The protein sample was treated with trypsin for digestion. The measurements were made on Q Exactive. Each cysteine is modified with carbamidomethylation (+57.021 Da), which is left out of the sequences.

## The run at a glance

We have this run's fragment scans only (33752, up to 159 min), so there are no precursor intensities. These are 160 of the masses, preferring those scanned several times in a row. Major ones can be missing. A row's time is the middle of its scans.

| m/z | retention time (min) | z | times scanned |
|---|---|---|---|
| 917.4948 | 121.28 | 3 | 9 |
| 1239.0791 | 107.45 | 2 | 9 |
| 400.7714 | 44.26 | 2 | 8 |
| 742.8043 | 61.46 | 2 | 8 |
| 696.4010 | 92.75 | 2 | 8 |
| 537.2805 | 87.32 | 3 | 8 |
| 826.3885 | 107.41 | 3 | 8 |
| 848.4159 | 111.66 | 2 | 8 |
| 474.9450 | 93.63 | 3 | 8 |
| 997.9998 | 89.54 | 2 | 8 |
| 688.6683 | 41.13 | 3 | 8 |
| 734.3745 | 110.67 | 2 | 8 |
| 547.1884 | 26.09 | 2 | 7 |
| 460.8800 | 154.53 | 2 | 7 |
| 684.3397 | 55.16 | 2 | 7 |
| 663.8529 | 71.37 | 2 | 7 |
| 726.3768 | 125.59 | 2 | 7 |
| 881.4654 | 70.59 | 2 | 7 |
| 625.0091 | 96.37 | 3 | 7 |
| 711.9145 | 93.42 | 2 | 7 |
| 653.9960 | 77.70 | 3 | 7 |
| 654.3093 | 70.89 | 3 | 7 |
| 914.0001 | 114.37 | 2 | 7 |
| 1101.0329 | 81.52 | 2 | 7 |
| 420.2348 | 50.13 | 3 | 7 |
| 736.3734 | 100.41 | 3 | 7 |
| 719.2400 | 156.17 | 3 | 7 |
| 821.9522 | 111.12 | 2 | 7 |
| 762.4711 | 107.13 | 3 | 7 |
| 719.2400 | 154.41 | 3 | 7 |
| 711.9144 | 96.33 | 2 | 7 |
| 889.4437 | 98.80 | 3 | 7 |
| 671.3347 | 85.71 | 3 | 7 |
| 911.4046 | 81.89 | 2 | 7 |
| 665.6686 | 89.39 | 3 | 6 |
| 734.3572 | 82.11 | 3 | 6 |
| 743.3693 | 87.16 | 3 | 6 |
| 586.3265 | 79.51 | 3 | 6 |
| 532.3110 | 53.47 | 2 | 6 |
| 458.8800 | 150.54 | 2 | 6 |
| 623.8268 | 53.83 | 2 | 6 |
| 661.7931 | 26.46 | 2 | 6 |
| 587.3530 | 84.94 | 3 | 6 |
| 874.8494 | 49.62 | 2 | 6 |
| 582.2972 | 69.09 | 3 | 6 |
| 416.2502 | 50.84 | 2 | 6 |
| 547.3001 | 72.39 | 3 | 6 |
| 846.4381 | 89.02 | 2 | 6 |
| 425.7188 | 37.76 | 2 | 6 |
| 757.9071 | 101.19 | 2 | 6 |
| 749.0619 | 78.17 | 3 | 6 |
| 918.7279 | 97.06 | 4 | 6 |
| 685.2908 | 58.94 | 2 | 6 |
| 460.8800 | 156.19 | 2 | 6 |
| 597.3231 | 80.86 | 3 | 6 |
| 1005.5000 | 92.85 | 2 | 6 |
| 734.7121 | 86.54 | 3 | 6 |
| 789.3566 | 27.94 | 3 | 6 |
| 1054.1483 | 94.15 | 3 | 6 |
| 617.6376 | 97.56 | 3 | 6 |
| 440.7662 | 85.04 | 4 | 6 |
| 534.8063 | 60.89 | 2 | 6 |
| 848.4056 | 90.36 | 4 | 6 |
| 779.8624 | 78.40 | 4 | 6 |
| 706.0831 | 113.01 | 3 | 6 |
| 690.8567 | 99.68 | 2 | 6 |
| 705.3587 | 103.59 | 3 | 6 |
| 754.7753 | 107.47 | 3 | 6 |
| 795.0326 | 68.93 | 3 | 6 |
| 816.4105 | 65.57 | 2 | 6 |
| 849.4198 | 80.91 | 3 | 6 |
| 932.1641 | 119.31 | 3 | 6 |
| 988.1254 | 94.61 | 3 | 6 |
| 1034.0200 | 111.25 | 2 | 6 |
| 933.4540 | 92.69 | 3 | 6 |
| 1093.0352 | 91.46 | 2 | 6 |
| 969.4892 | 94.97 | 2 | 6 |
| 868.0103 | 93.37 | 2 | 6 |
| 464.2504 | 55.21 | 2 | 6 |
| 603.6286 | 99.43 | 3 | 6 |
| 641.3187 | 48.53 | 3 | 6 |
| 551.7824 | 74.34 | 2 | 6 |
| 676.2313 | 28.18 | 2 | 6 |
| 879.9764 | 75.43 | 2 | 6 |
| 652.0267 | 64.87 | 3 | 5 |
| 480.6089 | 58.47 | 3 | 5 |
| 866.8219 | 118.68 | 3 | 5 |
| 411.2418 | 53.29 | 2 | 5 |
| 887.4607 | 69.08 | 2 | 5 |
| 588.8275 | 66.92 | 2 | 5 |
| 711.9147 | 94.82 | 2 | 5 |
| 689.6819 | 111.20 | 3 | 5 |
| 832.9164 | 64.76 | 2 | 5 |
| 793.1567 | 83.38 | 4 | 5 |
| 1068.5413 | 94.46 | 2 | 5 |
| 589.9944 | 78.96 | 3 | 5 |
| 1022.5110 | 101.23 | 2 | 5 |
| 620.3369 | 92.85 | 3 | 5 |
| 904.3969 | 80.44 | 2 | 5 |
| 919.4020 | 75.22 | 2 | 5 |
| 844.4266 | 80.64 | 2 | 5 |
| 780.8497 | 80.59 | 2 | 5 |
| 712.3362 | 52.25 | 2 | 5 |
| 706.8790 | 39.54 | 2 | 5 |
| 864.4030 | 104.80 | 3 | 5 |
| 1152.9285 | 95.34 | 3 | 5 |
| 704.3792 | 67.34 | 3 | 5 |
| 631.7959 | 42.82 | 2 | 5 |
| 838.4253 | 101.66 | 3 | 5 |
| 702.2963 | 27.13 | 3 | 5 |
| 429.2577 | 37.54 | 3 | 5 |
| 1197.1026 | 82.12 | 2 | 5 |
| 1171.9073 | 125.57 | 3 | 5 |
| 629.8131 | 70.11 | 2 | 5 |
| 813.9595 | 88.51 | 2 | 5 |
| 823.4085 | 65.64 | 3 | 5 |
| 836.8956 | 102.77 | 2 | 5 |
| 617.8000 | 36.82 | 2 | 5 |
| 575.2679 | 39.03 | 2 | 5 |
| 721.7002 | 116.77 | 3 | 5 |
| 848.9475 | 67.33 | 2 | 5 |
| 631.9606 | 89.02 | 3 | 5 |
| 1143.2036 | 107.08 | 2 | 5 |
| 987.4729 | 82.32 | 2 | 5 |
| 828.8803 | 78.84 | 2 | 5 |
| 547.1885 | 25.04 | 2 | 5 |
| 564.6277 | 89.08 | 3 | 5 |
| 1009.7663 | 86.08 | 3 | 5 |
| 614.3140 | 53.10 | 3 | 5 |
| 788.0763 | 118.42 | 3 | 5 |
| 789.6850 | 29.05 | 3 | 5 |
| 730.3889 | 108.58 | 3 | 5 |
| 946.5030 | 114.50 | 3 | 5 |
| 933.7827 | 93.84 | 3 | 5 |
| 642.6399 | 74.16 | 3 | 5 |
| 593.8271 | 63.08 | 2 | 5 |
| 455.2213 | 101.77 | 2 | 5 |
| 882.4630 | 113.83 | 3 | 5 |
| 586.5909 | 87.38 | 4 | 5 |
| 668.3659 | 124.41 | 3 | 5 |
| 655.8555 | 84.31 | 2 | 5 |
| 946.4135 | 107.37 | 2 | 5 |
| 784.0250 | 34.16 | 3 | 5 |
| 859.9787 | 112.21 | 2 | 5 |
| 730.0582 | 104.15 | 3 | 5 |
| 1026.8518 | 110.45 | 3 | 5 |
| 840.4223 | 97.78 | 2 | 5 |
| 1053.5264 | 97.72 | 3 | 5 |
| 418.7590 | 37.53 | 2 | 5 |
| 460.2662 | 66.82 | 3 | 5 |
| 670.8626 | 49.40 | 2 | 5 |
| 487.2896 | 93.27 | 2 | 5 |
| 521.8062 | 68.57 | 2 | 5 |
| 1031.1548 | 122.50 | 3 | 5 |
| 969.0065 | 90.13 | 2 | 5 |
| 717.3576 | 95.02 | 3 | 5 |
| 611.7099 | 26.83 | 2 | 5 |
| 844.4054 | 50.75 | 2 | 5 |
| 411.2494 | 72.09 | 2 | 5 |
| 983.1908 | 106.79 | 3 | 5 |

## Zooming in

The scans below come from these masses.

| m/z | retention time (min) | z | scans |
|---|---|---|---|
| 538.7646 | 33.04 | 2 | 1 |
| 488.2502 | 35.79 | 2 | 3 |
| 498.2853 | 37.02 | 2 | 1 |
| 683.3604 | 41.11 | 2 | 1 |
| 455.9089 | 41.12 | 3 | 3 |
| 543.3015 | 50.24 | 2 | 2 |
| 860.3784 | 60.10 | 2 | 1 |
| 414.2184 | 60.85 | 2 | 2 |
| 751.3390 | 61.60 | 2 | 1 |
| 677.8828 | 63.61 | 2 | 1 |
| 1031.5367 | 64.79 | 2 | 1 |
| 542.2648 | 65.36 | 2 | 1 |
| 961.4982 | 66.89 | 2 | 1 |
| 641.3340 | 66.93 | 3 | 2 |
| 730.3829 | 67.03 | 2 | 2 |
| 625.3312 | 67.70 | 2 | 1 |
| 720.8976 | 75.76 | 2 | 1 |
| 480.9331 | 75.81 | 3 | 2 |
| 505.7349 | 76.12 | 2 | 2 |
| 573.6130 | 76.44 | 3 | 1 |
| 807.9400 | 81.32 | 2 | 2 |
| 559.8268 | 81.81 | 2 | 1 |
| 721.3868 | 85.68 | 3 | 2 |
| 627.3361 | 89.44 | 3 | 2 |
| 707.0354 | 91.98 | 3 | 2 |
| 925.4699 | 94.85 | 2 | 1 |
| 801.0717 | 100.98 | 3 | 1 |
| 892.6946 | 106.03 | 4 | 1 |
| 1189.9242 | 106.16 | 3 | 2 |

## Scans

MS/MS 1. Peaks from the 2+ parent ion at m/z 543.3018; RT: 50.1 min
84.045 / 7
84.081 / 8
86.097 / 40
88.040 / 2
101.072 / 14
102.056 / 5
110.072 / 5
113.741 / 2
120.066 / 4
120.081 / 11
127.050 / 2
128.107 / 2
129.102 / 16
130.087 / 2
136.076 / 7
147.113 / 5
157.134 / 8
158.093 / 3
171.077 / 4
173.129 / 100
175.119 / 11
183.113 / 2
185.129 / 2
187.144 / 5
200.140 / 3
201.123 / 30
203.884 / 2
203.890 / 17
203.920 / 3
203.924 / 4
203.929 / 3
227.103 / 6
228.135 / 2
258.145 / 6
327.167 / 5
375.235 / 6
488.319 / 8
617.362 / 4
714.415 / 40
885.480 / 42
Proposed peptide: TVGNPEISLR (99%)
Peak assignments: 175.119 [y1], 375.235 [y3], 488.319 [y4], 617.362 [y5], 714.415 [y6], 885.480 [y8], 201.123 [b2], 258.145 [b3], 158.093 [y1-NH3], 183.113 [b2-H2O], 173.129 [a2], 227.103 [PE internal], 84.045 [Imm-E-H2O], 86.097 [Imm-L/I], 102.056 [Imm-E]

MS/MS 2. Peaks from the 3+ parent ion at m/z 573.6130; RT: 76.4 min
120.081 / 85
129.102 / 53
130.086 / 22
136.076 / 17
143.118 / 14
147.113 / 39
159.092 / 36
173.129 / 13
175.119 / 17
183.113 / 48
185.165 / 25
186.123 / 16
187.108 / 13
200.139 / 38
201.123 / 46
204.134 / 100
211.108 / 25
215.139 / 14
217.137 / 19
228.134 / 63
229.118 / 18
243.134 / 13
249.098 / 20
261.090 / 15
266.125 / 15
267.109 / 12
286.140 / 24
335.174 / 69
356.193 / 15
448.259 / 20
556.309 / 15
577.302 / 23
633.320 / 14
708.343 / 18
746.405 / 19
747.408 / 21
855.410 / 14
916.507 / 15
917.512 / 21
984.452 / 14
Proposed peptide: LNLEHQEFMEIMGK (99%)
Peak assignments: 147.113 [y1], 204.134 [y2], 335.174 [y3], 448.259 [y4], 577.302 [y5], 708.343 [y6], 855.410 [y7], 984.452 [y8], 228.134 [b2], 129.102 [y1-H2O], 130.086 [y1-NH3], 186.123 [y2-H2O], 187.108 [y2-NH3], 211.108 [b2-NH3], 200.139 [a2], 215.139 [LE-CO internal], 243.134 [LE internal], 249.098 [EH-H2O internal], 261.090 [ME internal], 266.125 [HQ internal], 267.109 [EH internal], 120.081 [Imm-F]

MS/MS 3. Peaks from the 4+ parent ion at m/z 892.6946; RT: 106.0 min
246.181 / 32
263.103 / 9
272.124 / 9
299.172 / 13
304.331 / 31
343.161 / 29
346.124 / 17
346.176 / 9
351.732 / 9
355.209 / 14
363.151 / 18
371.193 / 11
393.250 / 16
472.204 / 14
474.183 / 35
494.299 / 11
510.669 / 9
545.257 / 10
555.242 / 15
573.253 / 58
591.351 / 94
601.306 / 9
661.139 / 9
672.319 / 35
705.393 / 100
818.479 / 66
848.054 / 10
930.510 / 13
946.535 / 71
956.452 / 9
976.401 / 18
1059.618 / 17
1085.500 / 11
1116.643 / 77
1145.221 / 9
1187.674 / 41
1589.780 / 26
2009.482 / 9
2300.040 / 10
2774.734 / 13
Proposed peptide: TEDQVVSSDFISDTHSSVFDALAGIQLNPTFVK (90%)
Peak assignments: 246.181 [y2], 393.250 [y3], 494.299 [y4], 591.351 [y5], 705.393 [y6], 818.479 [y7], 946.535 [y8], 1059.618 [y9], 1116.643 [y10], 1187.674 [y11], 346.124 [b3], 474.183 [b4], 573.253 [b5], 672.319 [b6], 555.242 [b5-H2O], 545.257 [a5], 263.103 [DF internal], 299.172 [GIQ internal], 343.161 [DQV internal], 346.176 [PTF internal], 371.193 [DALA internal], 472.204 [EDQV internal]

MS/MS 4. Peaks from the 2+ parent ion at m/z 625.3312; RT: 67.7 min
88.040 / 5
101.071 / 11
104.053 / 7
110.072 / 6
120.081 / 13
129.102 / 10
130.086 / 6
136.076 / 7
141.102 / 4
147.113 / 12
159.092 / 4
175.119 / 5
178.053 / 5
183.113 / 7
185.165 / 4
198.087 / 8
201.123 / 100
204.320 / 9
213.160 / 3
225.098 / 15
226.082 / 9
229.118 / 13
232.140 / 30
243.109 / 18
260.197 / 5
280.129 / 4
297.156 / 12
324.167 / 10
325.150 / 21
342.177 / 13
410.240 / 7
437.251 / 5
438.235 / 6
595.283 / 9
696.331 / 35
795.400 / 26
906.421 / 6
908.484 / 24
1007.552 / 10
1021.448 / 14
Proposed peptide: QNVLVTFTDGR (99%)
Peak assignments: 175.119 [y1], 232.140 [y2], 595.283 [y5], 696.331 [y6], 795.400 [y7], 908.484 [y8], 1007.552 [y9], 243.109 [b2], 342.177 [b3], 225.098 [b2-H2O], 226.082 [b2-NH3], 324.167 [b3-H2O], 325.150 [b3-NH3], 437.251 [b4-H2O], 438.235 [b4-NH3], 101.071 [a1], 183.113 [VT-H2O internal], 185.165 [VL-CO internal], 201.123 [VT internal], 213.160 [VL internal], 88.040 [Imm-D], 120.081 [Imm-F]

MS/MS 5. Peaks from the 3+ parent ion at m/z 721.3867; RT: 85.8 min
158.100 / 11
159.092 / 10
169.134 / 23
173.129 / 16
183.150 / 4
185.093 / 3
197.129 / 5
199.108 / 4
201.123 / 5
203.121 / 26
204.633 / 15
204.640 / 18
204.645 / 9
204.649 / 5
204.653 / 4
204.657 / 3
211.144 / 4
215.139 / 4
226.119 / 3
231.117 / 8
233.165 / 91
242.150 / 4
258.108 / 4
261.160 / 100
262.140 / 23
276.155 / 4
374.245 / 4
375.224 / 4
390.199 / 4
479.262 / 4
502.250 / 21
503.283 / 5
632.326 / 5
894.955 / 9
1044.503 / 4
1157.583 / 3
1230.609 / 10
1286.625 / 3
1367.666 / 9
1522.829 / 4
Proposed peptide: LFIPVGPAHGNQWLEQIDK (90%)
Peak assignments: 262.140 [y2], 375.224 [y3], 503.283 [y4], 632.326 [y5], 1230.609 [y10], 1367.666 [y11], 894.955 [y16^2+], 261.160 [b2], 374.245 [b3], 233.165 [a2], 169.134 [PV-CO internal], 183.150 [IP-CO internal], 197.129 [PV internal], 211.144 [IP internal], 226.119 [GPA internal], 242.150 [QI internal], 258.108 [EQ internal], 159.092 [Imm-W]

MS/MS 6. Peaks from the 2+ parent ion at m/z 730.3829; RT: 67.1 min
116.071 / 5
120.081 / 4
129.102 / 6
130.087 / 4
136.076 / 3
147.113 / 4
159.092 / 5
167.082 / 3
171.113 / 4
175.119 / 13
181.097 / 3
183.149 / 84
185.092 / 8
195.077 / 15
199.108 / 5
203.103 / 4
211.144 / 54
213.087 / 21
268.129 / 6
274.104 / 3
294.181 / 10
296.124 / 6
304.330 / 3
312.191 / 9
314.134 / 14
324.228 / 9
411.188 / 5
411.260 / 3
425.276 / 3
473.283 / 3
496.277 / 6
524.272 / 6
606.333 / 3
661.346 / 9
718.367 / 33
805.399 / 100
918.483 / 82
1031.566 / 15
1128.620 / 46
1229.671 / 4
Proposed peptide: Q(deam)TTPIISGGMNALR (99%)
Peak assignments: 175.119 [y1], 473.283 [y4], 661.346 [y6], 718.367 [y7], 805.399 [y8], 918.483 [y9], 1031.566 [y10], 1128.620 [y11], 1229.671 [y12], 606.333 [y12-H2O^2+], 213.087 [b2-H2O], 314.134 [b3-H2O], 411.188 [b4-H2O], 524.272 [b5-H2O], 203.103 [a2], 171.113 [TP-CO internal], 181.097 [TP-H2O internal], 183.149 [PI-CO internal], 199.108 [TP internal], 211.144 [PI internal], 294.181 [TPI-H2O internal], 312.191 [TPI internal], 324.228 [PII internal], 411.260 [PIIS internal], 425.276 [TPII internal]

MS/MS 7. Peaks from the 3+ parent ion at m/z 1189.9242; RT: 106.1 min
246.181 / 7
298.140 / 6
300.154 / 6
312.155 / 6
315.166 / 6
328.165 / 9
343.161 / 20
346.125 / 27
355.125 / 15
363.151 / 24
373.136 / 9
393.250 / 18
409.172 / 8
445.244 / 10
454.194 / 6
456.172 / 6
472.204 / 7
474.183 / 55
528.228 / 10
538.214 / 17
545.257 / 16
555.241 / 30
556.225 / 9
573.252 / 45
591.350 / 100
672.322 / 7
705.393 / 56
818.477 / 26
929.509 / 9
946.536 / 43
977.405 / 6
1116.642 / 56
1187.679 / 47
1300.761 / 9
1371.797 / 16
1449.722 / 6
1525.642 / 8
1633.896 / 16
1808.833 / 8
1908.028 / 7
The same neutral mass as scan 3, at another charge and at about the same time. Recurring here: that scan's y2, y3, y5, y6, y7, y8, y10 and y11.
Proposed peptide: TEDQVVSSDFISDTHSSVFDALAGIQLNPTFVK (90%)
Peak assignments: 246.181 [y2], 393.250 [y3], 591.350 [y5], 705.393 [y6], 818.477 [y7], 946.536 [y8], 1116.642 [y10], 1187.679 [y11], 1300.761 [y12], 1371.797 [y13], 1633.896 [y15], 346.125 [b3], 474.183 [b4], 573.252 [b5], 672.322 [b6], 929.509 [y8-NH3], 456.172 [b4-H2O], 555.241 [b5-H2O], 556.225 [b5-NH3], 545.257 [a5], 300.154 [DAL internal], 343.161 [DQV internal], 355.125 [EDQ-H2O internal], 373.136 [EDQ internal], 445.244 [PTFV internal], 472.204 [EDQV internal]

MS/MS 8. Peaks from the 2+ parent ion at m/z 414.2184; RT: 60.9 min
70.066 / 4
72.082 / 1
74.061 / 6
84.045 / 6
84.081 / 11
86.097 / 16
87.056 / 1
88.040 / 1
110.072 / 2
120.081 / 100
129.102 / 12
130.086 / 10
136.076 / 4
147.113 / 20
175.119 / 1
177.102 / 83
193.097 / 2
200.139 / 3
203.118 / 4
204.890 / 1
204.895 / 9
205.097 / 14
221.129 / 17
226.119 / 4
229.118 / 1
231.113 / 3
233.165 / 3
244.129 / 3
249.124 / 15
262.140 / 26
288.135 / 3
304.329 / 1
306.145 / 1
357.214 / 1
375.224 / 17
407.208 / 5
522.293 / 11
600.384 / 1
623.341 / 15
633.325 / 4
Proposed peptide: GFTFIDK (90%)
Peak assignments: 147.113 [y1], 262.140 [y2], 375.224 [y3], 522.293 [y4], 623.341 [y5], 205.097 [b2], 306.145 [b3], 129.102 [y1-H2O], 130.086 [y1-NH3], 244.129 [y2-H2O], 357.214 [y3-H2O], 288.135 [b3-H2O], 177.102 [a2], 221.129 [FT-CO internal], 229.118 [ID internal], 231.113 [FT-H2O internal], 249.124 [FT internal], 74.061 [Imm-T], 84.081 [Imm-K-NH3], 86.097 [Imm-L/I], 88.040 [Imm-D], 120.081 [Imm-F]

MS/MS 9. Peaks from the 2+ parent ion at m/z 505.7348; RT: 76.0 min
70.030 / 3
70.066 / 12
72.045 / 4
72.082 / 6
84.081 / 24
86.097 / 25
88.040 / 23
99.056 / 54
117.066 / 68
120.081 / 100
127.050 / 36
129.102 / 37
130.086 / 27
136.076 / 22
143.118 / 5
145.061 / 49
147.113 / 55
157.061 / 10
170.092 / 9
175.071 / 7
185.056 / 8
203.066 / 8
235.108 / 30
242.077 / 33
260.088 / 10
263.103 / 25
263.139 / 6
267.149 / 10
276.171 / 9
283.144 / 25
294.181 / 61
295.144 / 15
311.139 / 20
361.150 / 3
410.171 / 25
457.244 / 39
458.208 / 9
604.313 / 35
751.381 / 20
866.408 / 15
Proposed peptide: GSDFFYFK (99%)
Peak assignments: 147.113 [y1], 294.181 [y2], 457.244 [y3], 604.313 [y4], 751.381 [y5], 866.408 [y6], 145.061 [b2], 260.088 [b3], 129.102 [y1-H2O], 130.086 [y1-NH3], 276.171 [y2-H2O], 127.050 [b2-H2O], 242.077 [b3-H2O], 117.066 [a2], 175.071 [SD-CO internal], 185.056 [SD-H2O internal], 203.066 [SD internal], 235.108 [DF-CO internal], 263.103 [DF internal], 267.149 [FF-CO internal], 283.144 [FY-CO internal], 295.144 [FF internal], 311.139 [FY internal], 410.171 [DFF internal], 458.208 [FFY internal], 84.081 [Imm-K-NH3], 88.040 [Imm-D], 120.081 [Imm-F], 136.076 [Imm-Y]

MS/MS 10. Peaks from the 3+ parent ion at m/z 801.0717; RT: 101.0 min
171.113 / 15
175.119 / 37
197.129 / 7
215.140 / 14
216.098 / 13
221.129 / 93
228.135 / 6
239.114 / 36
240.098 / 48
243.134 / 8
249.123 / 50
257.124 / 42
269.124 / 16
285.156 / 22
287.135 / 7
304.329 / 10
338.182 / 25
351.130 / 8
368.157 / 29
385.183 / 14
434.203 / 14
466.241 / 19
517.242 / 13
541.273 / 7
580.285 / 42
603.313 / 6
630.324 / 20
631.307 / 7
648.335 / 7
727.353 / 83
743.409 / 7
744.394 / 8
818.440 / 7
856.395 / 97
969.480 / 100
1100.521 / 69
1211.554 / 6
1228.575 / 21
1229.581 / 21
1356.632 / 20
Proposed peptide: TFANTLIGVQQQMLEFNQYR (99%)
Peak assignments: 175.119 [y1], 338.182 [y2], 466.241 [y3], 580.285 [y4], 727.353 [y5], 856.395 [y6], 969.480 [y7], 1100.521 [y8], 1228.575 [y9], 1356.632 [y10], 249.123 [b2], 434.203 [b4], 648.335 [b6], 818.440 [b8], 1211.554 [y9-NH3], 517.242 [b5-H2O], 630.324 [b6-H2O], 631.307 [b6-NH3], 743.409 [b7-H2O], 744.394 [b7-NH3], 221.129 [a2], 171.113 [IG internal], 197.129 [TL-H2O internal], 215.140 [TL internal], 216.098 [NT internal], 228.135 [VQ internal], 243.134 [LE internal], 257.124 [QQ internal], 269.124 [ANT-H2O internal], 285.156 [GVQ internal], 287.135 [ANT internal], 385.183 [QQQ internal], 1229.581 [y9 isotope]

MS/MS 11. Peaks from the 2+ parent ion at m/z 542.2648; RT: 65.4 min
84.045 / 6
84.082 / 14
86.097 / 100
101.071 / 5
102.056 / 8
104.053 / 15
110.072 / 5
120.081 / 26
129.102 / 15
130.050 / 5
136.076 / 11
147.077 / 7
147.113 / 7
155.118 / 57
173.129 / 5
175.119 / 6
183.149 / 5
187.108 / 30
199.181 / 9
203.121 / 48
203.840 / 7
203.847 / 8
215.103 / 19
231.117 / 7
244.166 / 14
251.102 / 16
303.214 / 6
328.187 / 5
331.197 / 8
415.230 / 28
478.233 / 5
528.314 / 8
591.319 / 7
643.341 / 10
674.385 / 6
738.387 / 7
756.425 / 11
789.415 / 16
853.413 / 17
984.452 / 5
Proposed peptide: VMDFLM(ox)SPK (99%)
Peak assignments: 147.113 [y1], 244.166 [y2], 331.197 [y3], 478.233 [y4], 591.319 [y5], 738.387 [y6], 853.413 [y7], 984.452 [y8], 231.117 [b2], 129.102 [y1-H2O], 674.385 [y6-CH4SO], 789.415 [y7-CH4SO], 203.121 [a2], 84.082 [Imm-K-NH3], 86.097 [Imm-L/I], 104.053 [Imm-M], 120.081 [Imm-F]

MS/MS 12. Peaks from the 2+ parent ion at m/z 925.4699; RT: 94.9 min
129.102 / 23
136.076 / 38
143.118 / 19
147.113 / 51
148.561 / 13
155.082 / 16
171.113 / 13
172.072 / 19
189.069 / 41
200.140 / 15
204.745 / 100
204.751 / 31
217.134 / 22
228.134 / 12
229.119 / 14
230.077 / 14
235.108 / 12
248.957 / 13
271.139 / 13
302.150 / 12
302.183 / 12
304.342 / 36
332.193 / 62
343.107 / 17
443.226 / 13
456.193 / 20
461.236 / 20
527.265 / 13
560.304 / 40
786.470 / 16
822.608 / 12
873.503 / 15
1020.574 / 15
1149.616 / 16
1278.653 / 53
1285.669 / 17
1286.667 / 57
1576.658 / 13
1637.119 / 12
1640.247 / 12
Proposed peptide: MGIGNVEEFSLLVEGQK (99%)
Peak assignments: 147.113 [y1], 332.193 [y3], 461.236 [y4], 560.304 [y5], 786.470 [y7], 873.503 [y8], 1020.574 [y9], 1149.616 [y10], 1278.653 [y11], 189.069 [b2], 302.150 [b3], 129.102 [y1-H2O], 443.226 [y4-H2O], 456.193 [b5-NH3], 228.134 [GIG internal], 271.139 [GNV internal]

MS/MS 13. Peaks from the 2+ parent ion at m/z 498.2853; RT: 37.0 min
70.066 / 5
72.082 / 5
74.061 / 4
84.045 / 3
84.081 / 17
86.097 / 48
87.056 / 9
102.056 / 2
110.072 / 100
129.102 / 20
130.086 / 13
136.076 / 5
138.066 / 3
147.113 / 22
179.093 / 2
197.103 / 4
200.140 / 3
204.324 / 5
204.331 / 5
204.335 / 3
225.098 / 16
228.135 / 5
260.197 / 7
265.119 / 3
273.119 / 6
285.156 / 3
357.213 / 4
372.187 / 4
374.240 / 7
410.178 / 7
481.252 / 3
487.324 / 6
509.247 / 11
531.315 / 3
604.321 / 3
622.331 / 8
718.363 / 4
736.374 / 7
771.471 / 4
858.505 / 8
Proposed peptide: HSNAVLNLK (99%)
Peak assignments: 147.113 [y1], 260.197 [y2], 374.240 [y3], 487.324 [y4], 771.471 [y7], 858.505 [y8], 225.098 [b2], 410.178 [b4], 509.247 [b5], 622.331 [b6], 736.374 [b7], 129.102 [y1-H2O], 130.086 [y1-NH3], 357.213 [y3-NH3], 604.321 [b6-H2O], 718.363 [b7-H2O], 197.103 [a2], 481.252 [a5], 200.140 [LN-CO internal], 228.135 [LN internal], 273.119 [SNA internal], 285.156 [NAV internal], 372.187 [SNAV internal], 72.082 [Imm-V], 84.081 [Imm-K-NH3], 86.097 [Imm-L/I], 87.056 [Imm-N], 110.072 [Imm-H]

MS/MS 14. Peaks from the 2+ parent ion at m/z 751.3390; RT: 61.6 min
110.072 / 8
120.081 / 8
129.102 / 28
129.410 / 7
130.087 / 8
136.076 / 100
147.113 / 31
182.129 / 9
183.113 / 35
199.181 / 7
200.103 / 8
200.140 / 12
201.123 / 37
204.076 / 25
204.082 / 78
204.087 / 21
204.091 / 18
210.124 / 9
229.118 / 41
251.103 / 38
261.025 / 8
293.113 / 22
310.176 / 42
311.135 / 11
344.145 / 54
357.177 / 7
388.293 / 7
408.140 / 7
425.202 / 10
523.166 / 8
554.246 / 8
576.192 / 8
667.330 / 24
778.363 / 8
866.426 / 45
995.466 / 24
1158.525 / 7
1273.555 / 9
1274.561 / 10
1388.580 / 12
Proposed peptide: IDDYEAQLEDYK (99%)
Peak assignments: 147.113 [y1], 310.176 [y2], 425.202 [y3], 554.246 [y4], 667.330 [y5], 866.426 [y7], 995.466 [y8], 1158.525 [y9], 1273.555 [y10], 1388.580 [y11], 229.118 [b2], 344.145 [b3], 129.102 [y1-H2O], 130.087 [y1-NH3], 778.363 [y6-NH3], 201.123 [a2], 200.103 [AQ internal], 293.113 [YE internal], 408.140 [DYE internal], 523.166 [DDYE internal], 136.076 [Imm-Y], 1274.561 [y10 isotope]

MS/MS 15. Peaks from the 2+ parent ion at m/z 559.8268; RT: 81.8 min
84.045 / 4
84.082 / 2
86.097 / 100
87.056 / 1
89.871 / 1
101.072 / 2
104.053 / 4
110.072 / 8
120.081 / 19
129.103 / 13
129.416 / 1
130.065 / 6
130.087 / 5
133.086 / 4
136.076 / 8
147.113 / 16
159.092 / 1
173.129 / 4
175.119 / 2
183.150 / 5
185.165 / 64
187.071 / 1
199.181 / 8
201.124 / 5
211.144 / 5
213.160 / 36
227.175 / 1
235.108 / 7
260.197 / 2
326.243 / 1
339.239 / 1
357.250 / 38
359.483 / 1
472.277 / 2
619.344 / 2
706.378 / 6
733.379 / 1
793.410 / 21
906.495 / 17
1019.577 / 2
Proposed peptide: VLLSSFDPLK (99%)
Peak assignments: 147.113 [y1], 260.197 [y2], 357.250 [y3], 472.277 [y4], 619.344 [y5], 706.378 [y6], 793.410 [y7], 906.495 [y8], 1019.577 [y9], 213.160 [b2], 326.243 [b3], 129.103 [y1-H2O], 130.087 [y1-NH3], 339.239 [y3-H2O], 185.165 [a2], 173.129 [LS-CO internal], 183.150 [PL-CO internal], 199.181 [LL-CO internal], 201.124 [LS internal], 211.144 [PL internal], 227.175 [LL internal], 235.108 [SF internal], 84.082 [Imm-K-NH3], 86.097 [Imm-L/I], 120.081 [Imm-F]

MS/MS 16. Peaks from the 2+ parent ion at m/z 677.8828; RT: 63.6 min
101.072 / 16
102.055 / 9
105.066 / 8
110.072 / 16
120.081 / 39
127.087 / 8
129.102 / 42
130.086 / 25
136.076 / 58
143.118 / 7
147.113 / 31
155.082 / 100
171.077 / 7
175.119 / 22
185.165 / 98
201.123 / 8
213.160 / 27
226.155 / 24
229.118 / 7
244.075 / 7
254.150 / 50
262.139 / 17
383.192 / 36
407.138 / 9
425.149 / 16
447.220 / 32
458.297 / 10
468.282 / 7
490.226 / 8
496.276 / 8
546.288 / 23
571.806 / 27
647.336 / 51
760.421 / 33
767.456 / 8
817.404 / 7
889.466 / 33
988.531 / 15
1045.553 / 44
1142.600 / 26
Proposed peptide: VIPGVEITVGQDK (99%)
Peak assignments: 147.113 [y1], 262.139 [y2], 447.220 [y4], 546.288 [y5], 647.336 [y6], 760.421 [y7], 889.466 [y8], 988.531 [y9], 1045.553 [y10], 1142.600 [y11], 571.806 [y11^2+], 213.160 [b2], 129.102 [y1-H2O], 130.086 [y1-NH3], 185.165 [a2], 127.087 [PG-CO internal], 155.082 [PG internal], 201.123 [TV internal], 229.118 [VE internal], 254.150 [PGV internal], 383.192 [PGVE internal], 496.276 [PGVEI internal], 101.072 [Imm-Q], 102.055 [Imm-E]

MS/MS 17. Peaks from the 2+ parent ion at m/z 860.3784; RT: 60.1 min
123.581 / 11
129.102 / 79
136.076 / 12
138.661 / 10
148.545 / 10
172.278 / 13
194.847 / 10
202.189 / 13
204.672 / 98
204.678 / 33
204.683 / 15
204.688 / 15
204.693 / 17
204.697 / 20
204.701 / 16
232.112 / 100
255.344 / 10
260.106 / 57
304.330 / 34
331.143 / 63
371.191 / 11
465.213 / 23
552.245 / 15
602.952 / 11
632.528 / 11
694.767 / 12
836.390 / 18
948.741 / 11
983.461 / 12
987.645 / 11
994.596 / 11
Proposed peptide: CVAYNEFGNISCTGK (90%)
Peak assignments: 465.213 [y4], 552.245 [y5], 836.390 [y8], 983.461 [y9], 260.106 [b2], 331.143 [b3], 129.102 [y1-H2O], 232.112 [a2], 136.076 [Imm-Y]

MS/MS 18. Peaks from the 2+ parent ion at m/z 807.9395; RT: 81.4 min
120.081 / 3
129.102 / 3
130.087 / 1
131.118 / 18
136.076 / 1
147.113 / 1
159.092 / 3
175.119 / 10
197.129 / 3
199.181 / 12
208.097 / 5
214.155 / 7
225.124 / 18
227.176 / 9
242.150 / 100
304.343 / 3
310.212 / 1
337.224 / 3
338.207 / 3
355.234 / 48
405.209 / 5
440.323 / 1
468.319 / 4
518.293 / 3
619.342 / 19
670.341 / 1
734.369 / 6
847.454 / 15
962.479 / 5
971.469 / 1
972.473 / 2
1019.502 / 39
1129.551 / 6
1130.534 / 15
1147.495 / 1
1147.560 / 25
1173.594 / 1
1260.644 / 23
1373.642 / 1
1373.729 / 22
Proposed peptide: IQLLQGDLDTLTER (99%)
Peak assignments: 175.119 [y1], 405.209 [y3], 518.293 [y4], 619.342 [y5], 734.369 [y6], 847.454 [y7], 962.479 [y8], 1019.502 [y9], 1147.560 [y10], 1260.644 [y11], 1373.729 [y12], 242.150 [b2], 355.234 [b3], 468.319 [b4], 1129.551 [y10-H2O], 1130.534 [y10-NH3], 225.124 [b2-NH3], 337.224 [b3-H2O], 338.207 [b3-NH3], 214.155 [a2], 440.323 [a4], 199.181 [LL-CO internal], 227.176 [LL internal]

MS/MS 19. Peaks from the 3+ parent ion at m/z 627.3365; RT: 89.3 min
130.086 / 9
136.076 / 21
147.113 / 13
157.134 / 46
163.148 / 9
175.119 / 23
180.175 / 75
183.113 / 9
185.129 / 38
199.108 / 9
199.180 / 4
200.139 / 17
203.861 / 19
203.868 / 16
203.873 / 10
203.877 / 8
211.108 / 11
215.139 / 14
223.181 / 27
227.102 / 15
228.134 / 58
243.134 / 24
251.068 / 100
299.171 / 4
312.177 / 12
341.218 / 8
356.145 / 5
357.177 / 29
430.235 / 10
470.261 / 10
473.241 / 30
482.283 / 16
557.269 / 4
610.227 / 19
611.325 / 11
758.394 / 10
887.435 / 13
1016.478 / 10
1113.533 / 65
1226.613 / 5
Proposed peptide: ALINLEIPEEFEGIHR (99%)
Peak assignments: 175.119 [y1], 312.177 [y2], 482.283 [y4], 611.325 [y5], 758.394 [y6], 887.435 [y7], 1016.478 [y8], 1113.533 [y9], 557.269 [y9^2+], 1226.613 [y10], 185.129 [b2], 157.134 [a2], 341.218 [LIN internal], 356.145 [PEE internal], 357.177 [NLE internal], 470.261 [INLE internal]

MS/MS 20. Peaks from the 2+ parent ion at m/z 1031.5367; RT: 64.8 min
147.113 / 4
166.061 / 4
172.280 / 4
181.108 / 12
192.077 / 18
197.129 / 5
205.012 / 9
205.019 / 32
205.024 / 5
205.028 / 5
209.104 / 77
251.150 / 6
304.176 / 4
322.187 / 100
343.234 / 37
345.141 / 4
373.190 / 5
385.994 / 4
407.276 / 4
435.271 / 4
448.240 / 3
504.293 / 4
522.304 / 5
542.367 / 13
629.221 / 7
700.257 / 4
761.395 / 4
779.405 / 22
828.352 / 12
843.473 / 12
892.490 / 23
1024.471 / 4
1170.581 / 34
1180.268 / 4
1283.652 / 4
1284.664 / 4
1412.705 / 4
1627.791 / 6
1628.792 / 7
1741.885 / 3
Proposed peptide: AHLLSQEIPDDWDAKPVK (99%)
Peak assignments: 147.113 [y1], 343.234 [y3], 542.367 [y5], 843.473 [y7], 1170.581 [y10], 1283.652 [y11], 1412.705 [y12], 1627.791 [y14], 209.104 [b2], 322.187 [b3], 435.271 [b4], 522.304 [b5], 779.405 [b7], 892.490 [b8], 304.176 [b3-H2O], 504.293 [b5-H2O], 761.395 [b7-H2O], 181.108 [a2], 407.276 [a4], 197.129 [PV internal], 251.150 [HL internal], 345.141 [SQE internal], 629.221 [PDDWD internal], 700.257 [PDDWDA internal], 1284.664 [y11 isotope], 1628.792 [y14 isotope]

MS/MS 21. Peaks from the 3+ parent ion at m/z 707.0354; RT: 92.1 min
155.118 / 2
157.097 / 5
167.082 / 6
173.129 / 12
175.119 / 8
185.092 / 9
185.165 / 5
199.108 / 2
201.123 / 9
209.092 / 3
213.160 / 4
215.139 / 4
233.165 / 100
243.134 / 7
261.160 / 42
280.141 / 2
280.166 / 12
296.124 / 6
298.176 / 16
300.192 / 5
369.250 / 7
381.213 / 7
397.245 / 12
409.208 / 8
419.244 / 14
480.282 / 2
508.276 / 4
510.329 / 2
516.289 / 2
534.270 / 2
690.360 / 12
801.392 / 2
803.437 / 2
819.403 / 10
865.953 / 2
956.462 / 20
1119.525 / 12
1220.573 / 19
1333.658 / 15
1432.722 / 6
Proposed peptide: FLEPSLVLTYHEGVDMLR (99%)
Peak assignments: 175.119 [y1], 419.244 [y3], 534.270 [y4], 690.360 [y6], 819.403 [y7], 956.462 [y8], 1119.525 [y9], 1220.573 [y10], 1333.658 [y11], 1432.722 [y12], 261.160 [b2], 801.392 [y7-H2O], 233.165 [a2], 157.097 [GV internal], 167.082 [PS-H2O internal], 173.129 [SL-CO internal], 185.092 [PS internal], 185.165 [LV-CO internal], 201.123 [SL internal], 213.160 [LV internal], 215.139 [LT internal], 243.134 [LE internal], 280.166 [PSL-H2O internal], 298.176 [PSL internal], 300.192 [SLV internal], 397.245 [PSLV internal], 510.329 [PSLVL internal]

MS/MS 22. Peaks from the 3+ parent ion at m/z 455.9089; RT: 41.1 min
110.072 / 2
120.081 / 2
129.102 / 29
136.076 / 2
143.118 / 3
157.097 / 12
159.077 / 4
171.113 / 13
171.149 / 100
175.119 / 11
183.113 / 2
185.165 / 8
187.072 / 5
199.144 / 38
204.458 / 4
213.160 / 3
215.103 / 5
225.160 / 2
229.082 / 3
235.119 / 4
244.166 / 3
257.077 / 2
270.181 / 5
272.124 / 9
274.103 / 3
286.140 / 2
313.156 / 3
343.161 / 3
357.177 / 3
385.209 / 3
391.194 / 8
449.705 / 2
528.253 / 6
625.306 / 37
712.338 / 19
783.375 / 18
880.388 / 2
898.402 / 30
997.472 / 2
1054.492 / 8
Proposed peptide: VVLGVDASPHSER (99%)
Peak assignments: 175.119 [y1], 391.194 [y3], 528.253 [y4], 625.306 [y5], 313.156 [y5^2+], 712.338 [y6], 783.375 [y7], 898.402 [y8], 449.705 [y8^2+], 997.472 [y9], 1054.492 [y10], 199.144 [b2], 880.388 [y8-H2O], 171.149 [a2], 129.102 [GV-CO internal], 143.118 [LG-CO internal], 157.097 [GV internal], 159.077 [AS internal], 171.113 [LG internal], 185.165 [VL-CO internal], 187.072 [DA internal], 213.160 [VL internal], 215.103 [VD internal], 235.119 [PH internal], 270.181 [VLG internal], 272.124 [GVD internal], 274.103 [DAS internal], 286.140 [VDA internal], 343.161 [GVDA internal], 385.209 [LGVD internal], 110.072 [Imm-H]

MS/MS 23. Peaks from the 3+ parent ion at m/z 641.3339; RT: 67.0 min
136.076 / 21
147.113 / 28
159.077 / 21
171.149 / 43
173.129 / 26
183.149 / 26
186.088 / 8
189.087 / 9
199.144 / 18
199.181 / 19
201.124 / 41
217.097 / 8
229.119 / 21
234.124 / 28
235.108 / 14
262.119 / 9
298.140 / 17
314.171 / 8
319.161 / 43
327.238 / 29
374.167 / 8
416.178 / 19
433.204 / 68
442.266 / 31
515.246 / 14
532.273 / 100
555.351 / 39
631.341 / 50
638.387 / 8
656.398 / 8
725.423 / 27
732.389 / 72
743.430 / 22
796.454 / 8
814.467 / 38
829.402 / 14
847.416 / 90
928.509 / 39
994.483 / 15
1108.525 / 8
Proposed peptide: KVVDLTSANFDTVVNGDK (99%)
Peak assignments: 147.113 [y1], 319.161 [y3], 433.204 [y4], 532.273 [y5], 631.341 [y6], 732.389 [y7], 847.416 [y8], 994.483 [y9], 1108.525 [y10], 327.238 [b3], 442.266 [b4], 555.351 [b5], 656.398 [b6], 743.430 [b7], 814.467 [b8], 928.509 [b9], 416.178 [y4-NH3], 515.246 [y5-NH3], 829.402 [y8-H2O], 638.387 [b6-H2O], 725.423 [b7-H2O], 796.454 [b8-H2O], 159.077 [SA internal], 171.149 [VV-CO internal], 173.129 [TV-CO internal], 186.088 [AN internal], 189.087 [TS internal], 199.144 [VV internal], 201.124 [TV internal], 229.119 [DL internal], 234.124 [NF-CO internal], 262.119 [NF internal], 314.171 [VVD internal], 374.167 [TSAN internal]

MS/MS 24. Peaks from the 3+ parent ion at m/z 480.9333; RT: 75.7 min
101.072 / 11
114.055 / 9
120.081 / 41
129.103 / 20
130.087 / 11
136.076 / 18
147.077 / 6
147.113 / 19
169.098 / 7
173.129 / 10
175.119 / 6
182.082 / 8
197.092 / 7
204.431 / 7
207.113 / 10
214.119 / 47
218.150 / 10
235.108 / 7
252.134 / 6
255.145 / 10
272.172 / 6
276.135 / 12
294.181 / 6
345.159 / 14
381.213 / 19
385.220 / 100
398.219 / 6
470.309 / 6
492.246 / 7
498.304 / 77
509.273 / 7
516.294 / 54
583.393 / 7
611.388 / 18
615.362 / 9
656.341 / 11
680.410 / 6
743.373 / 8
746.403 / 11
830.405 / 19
Proposed peptide: RLDILSSFQYAK (99%)
Peak assignments: 147.113 [y1], 218.150 [y2], 381.213 [y3], 509.273 [y4], 656.341 [y5], 743.373 [y6], 830.405 [y7], 385.220 [b3], 498.304 [b4], 611.388 [b5], 129.103 [y1-H2O], 130.087 [y1-NH3], 492.246 [y4-NH3], 680.410 [b6-H2O], 470.309 [a4], 583.393 [a5], 207.113 [SF-CO internal], 235.108 [SF internal], 276.135 [FQ internal], 101.072 [Imm-Q], 120.081 [Imm-F], 136.076 [Imm-Y]

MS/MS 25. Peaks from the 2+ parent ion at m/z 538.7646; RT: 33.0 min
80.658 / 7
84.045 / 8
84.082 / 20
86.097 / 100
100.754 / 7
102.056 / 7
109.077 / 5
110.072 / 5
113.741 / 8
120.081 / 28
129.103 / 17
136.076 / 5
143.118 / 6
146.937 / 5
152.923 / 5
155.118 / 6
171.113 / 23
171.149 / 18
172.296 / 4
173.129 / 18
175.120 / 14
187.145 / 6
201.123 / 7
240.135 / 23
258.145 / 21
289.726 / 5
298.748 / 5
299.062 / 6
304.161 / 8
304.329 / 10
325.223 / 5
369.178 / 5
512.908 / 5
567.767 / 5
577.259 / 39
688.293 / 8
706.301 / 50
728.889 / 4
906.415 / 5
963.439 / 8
Proposed peptide: LGSIEGSEER (99%)
Peak assignments: 175.120 [y1], 304.161 [y2], 577.259 [y5], 706.301 [y6], 906.415 [y8], 963.439 [y9], 171.113 [b2], 258.145 [b3], 688.293 [y6-H2O], 240.135 [b3-H2O], 143.118 [a2], 173.129 [SI-CO internal], 201.123 [SI internal], 84.045 [Imm-E-H2O], 86.097 [Imm-L/I], 102.056 [Imm-E]

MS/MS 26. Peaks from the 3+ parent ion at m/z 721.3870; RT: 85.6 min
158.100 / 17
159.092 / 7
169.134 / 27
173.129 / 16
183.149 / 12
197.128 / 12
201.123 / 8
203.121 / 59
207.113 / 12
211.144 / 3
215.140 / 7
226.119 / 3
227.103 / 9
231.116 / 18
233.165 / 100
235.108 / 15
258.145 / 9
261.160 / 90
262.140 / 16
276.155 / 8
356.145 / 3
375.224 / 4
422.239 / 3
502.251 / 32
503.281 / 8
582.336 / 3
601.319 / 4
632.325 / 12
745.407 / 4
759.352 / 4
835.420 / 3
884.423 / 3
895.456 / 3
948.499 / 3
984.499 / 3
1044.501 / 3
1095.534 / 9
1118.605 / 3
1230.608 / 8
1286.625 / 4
The same precursor as scan 5 and at about the same time. The peaks in common include that scan's b2, y2, y3, y4, y5 and y10.
Proposed peptide: LFIPVGPAHGNQWLEQIDK (90%)
Peak assignments: 262.140 [y2], 375.224 [y3], 503.281 [y4], 632.325 [y5], 745.407 [y6], 1230.608 [y10], 261.160 [b2], 233.165 [a2], 169.134 [PV-CO internal], 183.149 [IP-CO internal], 197.128 [PV internal], 211.144 [IP internal], 226.119 [GPA internal], 422.239 [PVGPA internal], 159.092 [Imm-W]

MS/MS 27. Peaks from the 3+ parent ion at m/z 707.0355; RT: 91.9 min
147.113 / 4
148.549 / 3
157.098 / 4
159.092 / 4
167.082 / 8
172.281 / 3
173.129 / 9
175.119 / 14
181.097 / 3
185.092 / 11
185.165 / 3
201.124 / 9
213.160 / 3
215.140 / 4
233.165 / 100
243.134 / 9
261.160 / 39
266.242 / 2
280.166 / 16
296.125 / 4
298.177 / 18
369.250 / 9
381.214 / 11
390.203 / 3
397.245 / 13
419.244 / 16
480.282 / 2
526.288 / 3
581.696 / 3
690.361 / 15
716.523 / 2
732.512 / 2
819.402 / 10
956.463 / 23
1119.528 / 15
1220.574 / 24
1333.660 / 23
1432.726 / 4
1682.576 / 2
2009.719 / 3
The same precursor as scan 21 and at about the same time. The peaks in common include scan 21's y3, y6, y7, y8, y9, y10, y11 and y12.
Proposed peptide: FLEPSLVLTYHEGVDMLR (99%)
Peak assignments: 175.119 [y1], 419.244 [y3], 690.361 [y6], 819.402 [y7], 956.463 [y8], 1119.528 [y9], 1220.574 [y10], 1333.660 [y11], 1432.726 [y12], 261.160 [b2], 390.203 [b3], 233.165 [a2], 157.098 [GV internal], 167.082 [PS-H2O internal], 173.129 [SL-CO internal], 185.092 [PS internal], 185.165 [LV-CO internal], 201.124 [SL internal], 213.160 [LV internal], 215.140 [LT internal], 243.134 [LE internal], 280.166 [PSL-H2O internal], 298.177 [PSL internal], 397.245 [PSLV internal]

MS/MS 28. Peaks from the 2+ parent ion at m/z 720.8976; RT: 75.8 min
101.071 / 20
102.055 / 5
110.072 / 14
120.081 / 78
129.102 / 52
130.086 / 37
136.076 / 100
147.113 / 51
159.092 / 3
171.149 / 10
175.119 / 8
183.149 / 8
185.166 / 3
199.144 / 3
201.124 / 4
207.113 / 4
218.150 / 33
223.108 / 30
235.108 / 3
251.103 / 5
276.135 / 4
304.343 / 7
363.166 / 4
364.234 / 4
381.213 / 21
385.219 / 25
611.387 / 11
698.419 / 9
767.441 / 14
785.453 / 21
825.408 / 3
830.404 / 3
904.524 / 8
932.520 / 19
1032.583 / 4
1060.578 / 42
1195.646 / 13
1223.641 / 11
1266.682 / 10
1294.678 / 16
The same neutral mass as scan 24, at another charge and at about the same time. Recurring here: scan 24's b3, b5, y1, y2, y3 and y7.
Proposed peptide: RLDILSSFQYAK (99%)
Peak assignments: 147.113 [y1], 218.150 [y2], 381.213 [y3], 830.404 [y7], 385.219 [b3], 611.387 [b5], 698.419 [b6], 785.453 [b7], 932.520 [b8], 1060.578 [b9], 1223.641 [b10], 1294.678 [b11], 129.102 [y1-H2O], 130.086 [y1-NH3], 201.124 [y2-NH3], 1266.682 [y11-H2O], 767.441 [b7-H2O], 904.524 [a8], 1032.583 [a9], 1195.646 [a10], 207.113 [SF-CO internal], 235.108 [SF internal], 276.135 [FQ internal], 363.166 [SFQ internal], 101.071 [Imm-Q], 120.081 [Imm-F], 136.076 [Imm-Y]

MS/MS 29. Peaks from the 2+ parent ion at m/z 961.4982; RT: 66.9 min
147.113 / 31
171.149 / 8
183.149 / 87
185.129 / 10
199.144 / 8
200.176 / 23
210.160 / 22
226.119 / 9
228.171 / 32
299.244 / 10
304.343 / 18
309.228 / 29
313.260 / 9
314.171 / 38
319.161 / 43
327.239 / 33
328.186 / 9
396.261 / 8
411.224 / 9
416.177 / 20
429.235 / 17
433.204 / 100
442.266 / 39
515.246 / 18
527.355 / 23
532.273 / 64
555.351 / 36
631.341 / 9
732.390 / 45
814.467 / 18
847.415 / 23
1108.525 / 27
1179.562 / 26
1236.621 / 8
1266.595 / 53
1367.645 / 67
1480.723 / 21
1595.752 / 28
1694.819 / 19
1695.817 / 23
Same neutral mass as scan 23, at another charge and at about the same time. Recurring here: scan 23's y1, y3, y4, y5, y6, y7, y8 and y10.
Proposed peptide: KVVDLTSANFDTVVNGDK (99%)
Peak assignments: 147.113 [y1], 319.161 [y3], 433.204 [y4], 532.273 [y5], 631.341 [y6], 732.390 [y7], 847.415 [y8], 1108.525 [y10], 1179.562 [y11], 1266.595 [y12], 1367.645 [y13], 1480.723 [y14], 1595.752 [y15], 1694.819 [y16], 228.171 [b2], 327.239 [b3], 442.266 [b4], 555.351 [b5], 814.467 [b8], 416.177 [y4-NH3], 515.246 [y5-NH3], 210.160 [b2-H2O], 309.228 [b3-H2O], 200.176 [a2], 299.244 [a3], 527.355 [a5], 171.149 [VV-CO internal], 199.144 [VV internal], 314.171 [VVD internal], 328.186 [VDL internal], 429.235 [VDLT internal], 1695.817 [y16 isotope]

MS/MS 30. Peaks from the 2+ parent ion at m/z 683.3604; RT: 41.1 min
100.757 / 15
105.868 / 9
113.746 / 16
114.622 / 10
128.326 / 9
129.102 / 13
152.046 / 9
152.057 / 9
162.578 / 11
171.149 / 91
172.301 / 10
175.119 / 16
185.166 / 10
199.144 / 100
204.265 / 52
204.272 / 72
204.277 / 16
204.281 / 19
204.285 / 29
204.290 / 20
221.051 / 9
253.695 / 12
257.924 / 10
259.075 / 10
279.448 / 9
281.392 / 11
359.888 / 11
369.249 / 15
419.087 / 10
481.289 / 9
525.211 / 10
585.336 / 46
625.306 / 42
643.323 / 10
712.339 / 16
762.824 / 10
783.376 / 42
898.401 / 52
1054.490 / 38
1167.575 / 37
Same neutral mass as scan 22, at another charge and at about the same time. Shared peaks include scan 22's b2, y1, y5, y6, y7, y8 and y10.
Proposed peptide: VVLGVDASPHSER (99%)
Peak assignments: 175.119 [y1], 625.306 [y5], 712.339 [y6], 783.376 [y7], 898.401 [y8], 1054.490 [y10], 1167.575 [y11], 199.144 [b2], 369.249 [b4], 171.149 [a2]

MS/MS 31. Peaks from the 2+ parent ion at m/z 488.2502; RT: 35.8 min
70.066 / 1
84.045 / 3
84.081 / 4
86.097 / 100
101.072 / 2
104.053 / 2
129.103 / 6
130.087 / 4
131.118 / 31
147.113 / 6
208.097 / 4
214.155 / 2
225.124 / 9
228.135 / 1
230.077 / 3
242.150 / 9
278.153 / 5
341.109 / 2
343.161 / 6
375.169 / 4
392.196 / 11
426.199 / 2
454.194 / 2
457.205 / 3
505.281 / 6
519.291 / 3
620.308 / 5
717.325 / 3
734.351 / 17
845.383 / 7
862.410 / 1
Proposed peptide: LQNDINMK (99%)
Peak assignments: 147.113 [y1], 278.153 [y2], 392.196 [y3], 505.281 [y4], 620.308 [y5], 734.351 [y6], 862.410 [y7], 242.150 [b2], 129.103 [y1-H2O], 130.087 [y1-NH3], 375.169 [y3-NH3], 717.325 [y6-NH3], 845.383 [y7-NH3], 225.124 [b2-NH3], 454.194 [b4-NH3], 214.155 [a2], 228.135 [IN internal], 230.077 [ND internal], 343.161 [NDI internal], 457.205 [NDIN internal], 84.045 [Imm-Q-NH3], 84.081 [Imm-K-NH3], 86.097 [Imm-L/I], 101.072 [Imm-Q], 104.053 [Imm-M]

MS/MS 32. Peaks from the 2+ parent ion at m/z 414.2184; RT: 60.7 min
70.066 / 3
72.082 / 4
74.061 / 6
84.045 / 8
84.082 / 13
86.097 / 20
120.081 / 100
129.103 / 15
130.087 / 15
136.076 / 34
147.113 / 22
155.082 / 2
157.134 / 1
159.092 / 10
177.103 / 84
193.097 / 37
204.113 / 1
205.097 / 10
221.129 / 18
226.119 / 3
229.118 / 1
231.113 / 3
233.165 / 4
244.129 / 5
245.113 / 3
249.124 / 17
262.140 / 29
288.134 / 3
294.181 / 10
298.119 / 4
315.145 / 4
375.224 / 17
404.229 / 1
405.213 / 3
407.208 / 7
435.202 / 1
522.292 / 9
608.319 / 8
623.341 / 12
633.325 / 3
The same precursor as scan 8 and at about the same time. Recurring here: scan 8's b2, y1, y2, y3, y4 and y5.
Proposed peptide: GFTFIDK (99%)
Peak assignments: 147.113 [y1], 262.140 [y2], 375.224 [y3], 522.292 [y4], 623.341 [y5], 205.097 [b2], 129.103 [y1-H2O], 130.087 [y1-NH3], 244.129 [y2-H2O], 245.113 [y2-NH3], 288.134 [b3-H2O], 435.202 [b4-H2O], 177.103 [a2], 405.213 [precursor-H2O^2+], 221.129 [FT-CO internal], 229.118 [ID internal], 231.113 [FT-H2O internal], 249.124 [FT internal], 74.061 [Imm-T], 84.082 [Imm-K-NH3], 86.097 [Imm-L/I], 120.081 [Imm-F]

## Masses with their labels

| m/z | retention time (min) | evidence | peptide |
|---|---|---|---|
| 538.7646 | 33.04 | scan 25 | LGSIEGSEER |
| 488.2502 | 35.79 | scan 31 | LQNDINMK |
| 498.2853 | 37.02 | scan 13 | HSNAVLNLK |
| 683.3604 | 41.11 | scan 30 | VVLGVDASPHSER |
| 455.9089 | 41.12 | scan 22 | VVLGVDASPHSER |
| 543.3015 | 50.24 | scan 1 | TVGNPEISLR |
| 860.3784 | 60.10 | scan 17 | CVAYNEFGNISCTGK |
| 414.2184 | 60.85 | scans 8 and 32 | GFTFIDK |
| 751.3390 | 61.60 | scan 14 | IDDYEAQLEDYK |
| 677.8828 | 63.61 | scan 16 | VIPGVEITVGQDK |
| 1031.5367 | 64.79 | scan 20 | AHLLSQEIPDDWDAKPVK |
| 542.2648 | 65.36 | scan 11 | VMDFLM(ox)SPK |
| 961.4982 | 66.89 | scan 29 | KVVDLTSANFDTVVNGDK |
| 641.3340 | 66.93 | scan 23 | KVVDLTSANFDTVVNGDK |
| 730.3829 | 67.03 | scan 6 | Q(deam)TTPIISGGMNALR |
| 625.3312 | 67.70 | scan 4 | QNVLVTFTDGR |
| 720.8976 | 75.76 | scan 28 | RLDILSSFQYAK |
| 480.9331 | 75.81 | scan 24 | RLDILSSFQYAK |
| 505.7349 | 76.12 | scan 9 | GSDFFYFK |
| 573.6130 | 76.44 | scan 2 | LNLEHQEFMEIMGK |
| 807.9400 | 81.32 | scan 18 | IQLLQGDLDTLTER |
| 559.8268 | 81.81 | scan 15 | VLLSSFDPLK |
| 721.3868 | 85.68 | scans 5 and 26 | LFIPVGPAHGNQWLEQIDK |
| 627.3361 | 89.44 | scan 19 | ALINLEIPEEFEGIHR |
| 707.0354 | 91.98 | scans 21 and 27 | FLEPSLVLTYHEGVDMLR |
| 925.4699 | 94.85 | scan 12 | MGIGNVEEFSLLVEGQK |
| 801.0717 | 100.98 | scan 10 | TFANTLIGVQQQMLEFNQYR |
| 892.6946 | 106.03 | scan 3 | TEDQVVSSDFISDTHSSVFDALAGIQLNPTFVK |
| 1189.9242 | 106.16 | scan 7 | TEDQVVSSDFISDTHSSVFDALAGIQLNPTFVK |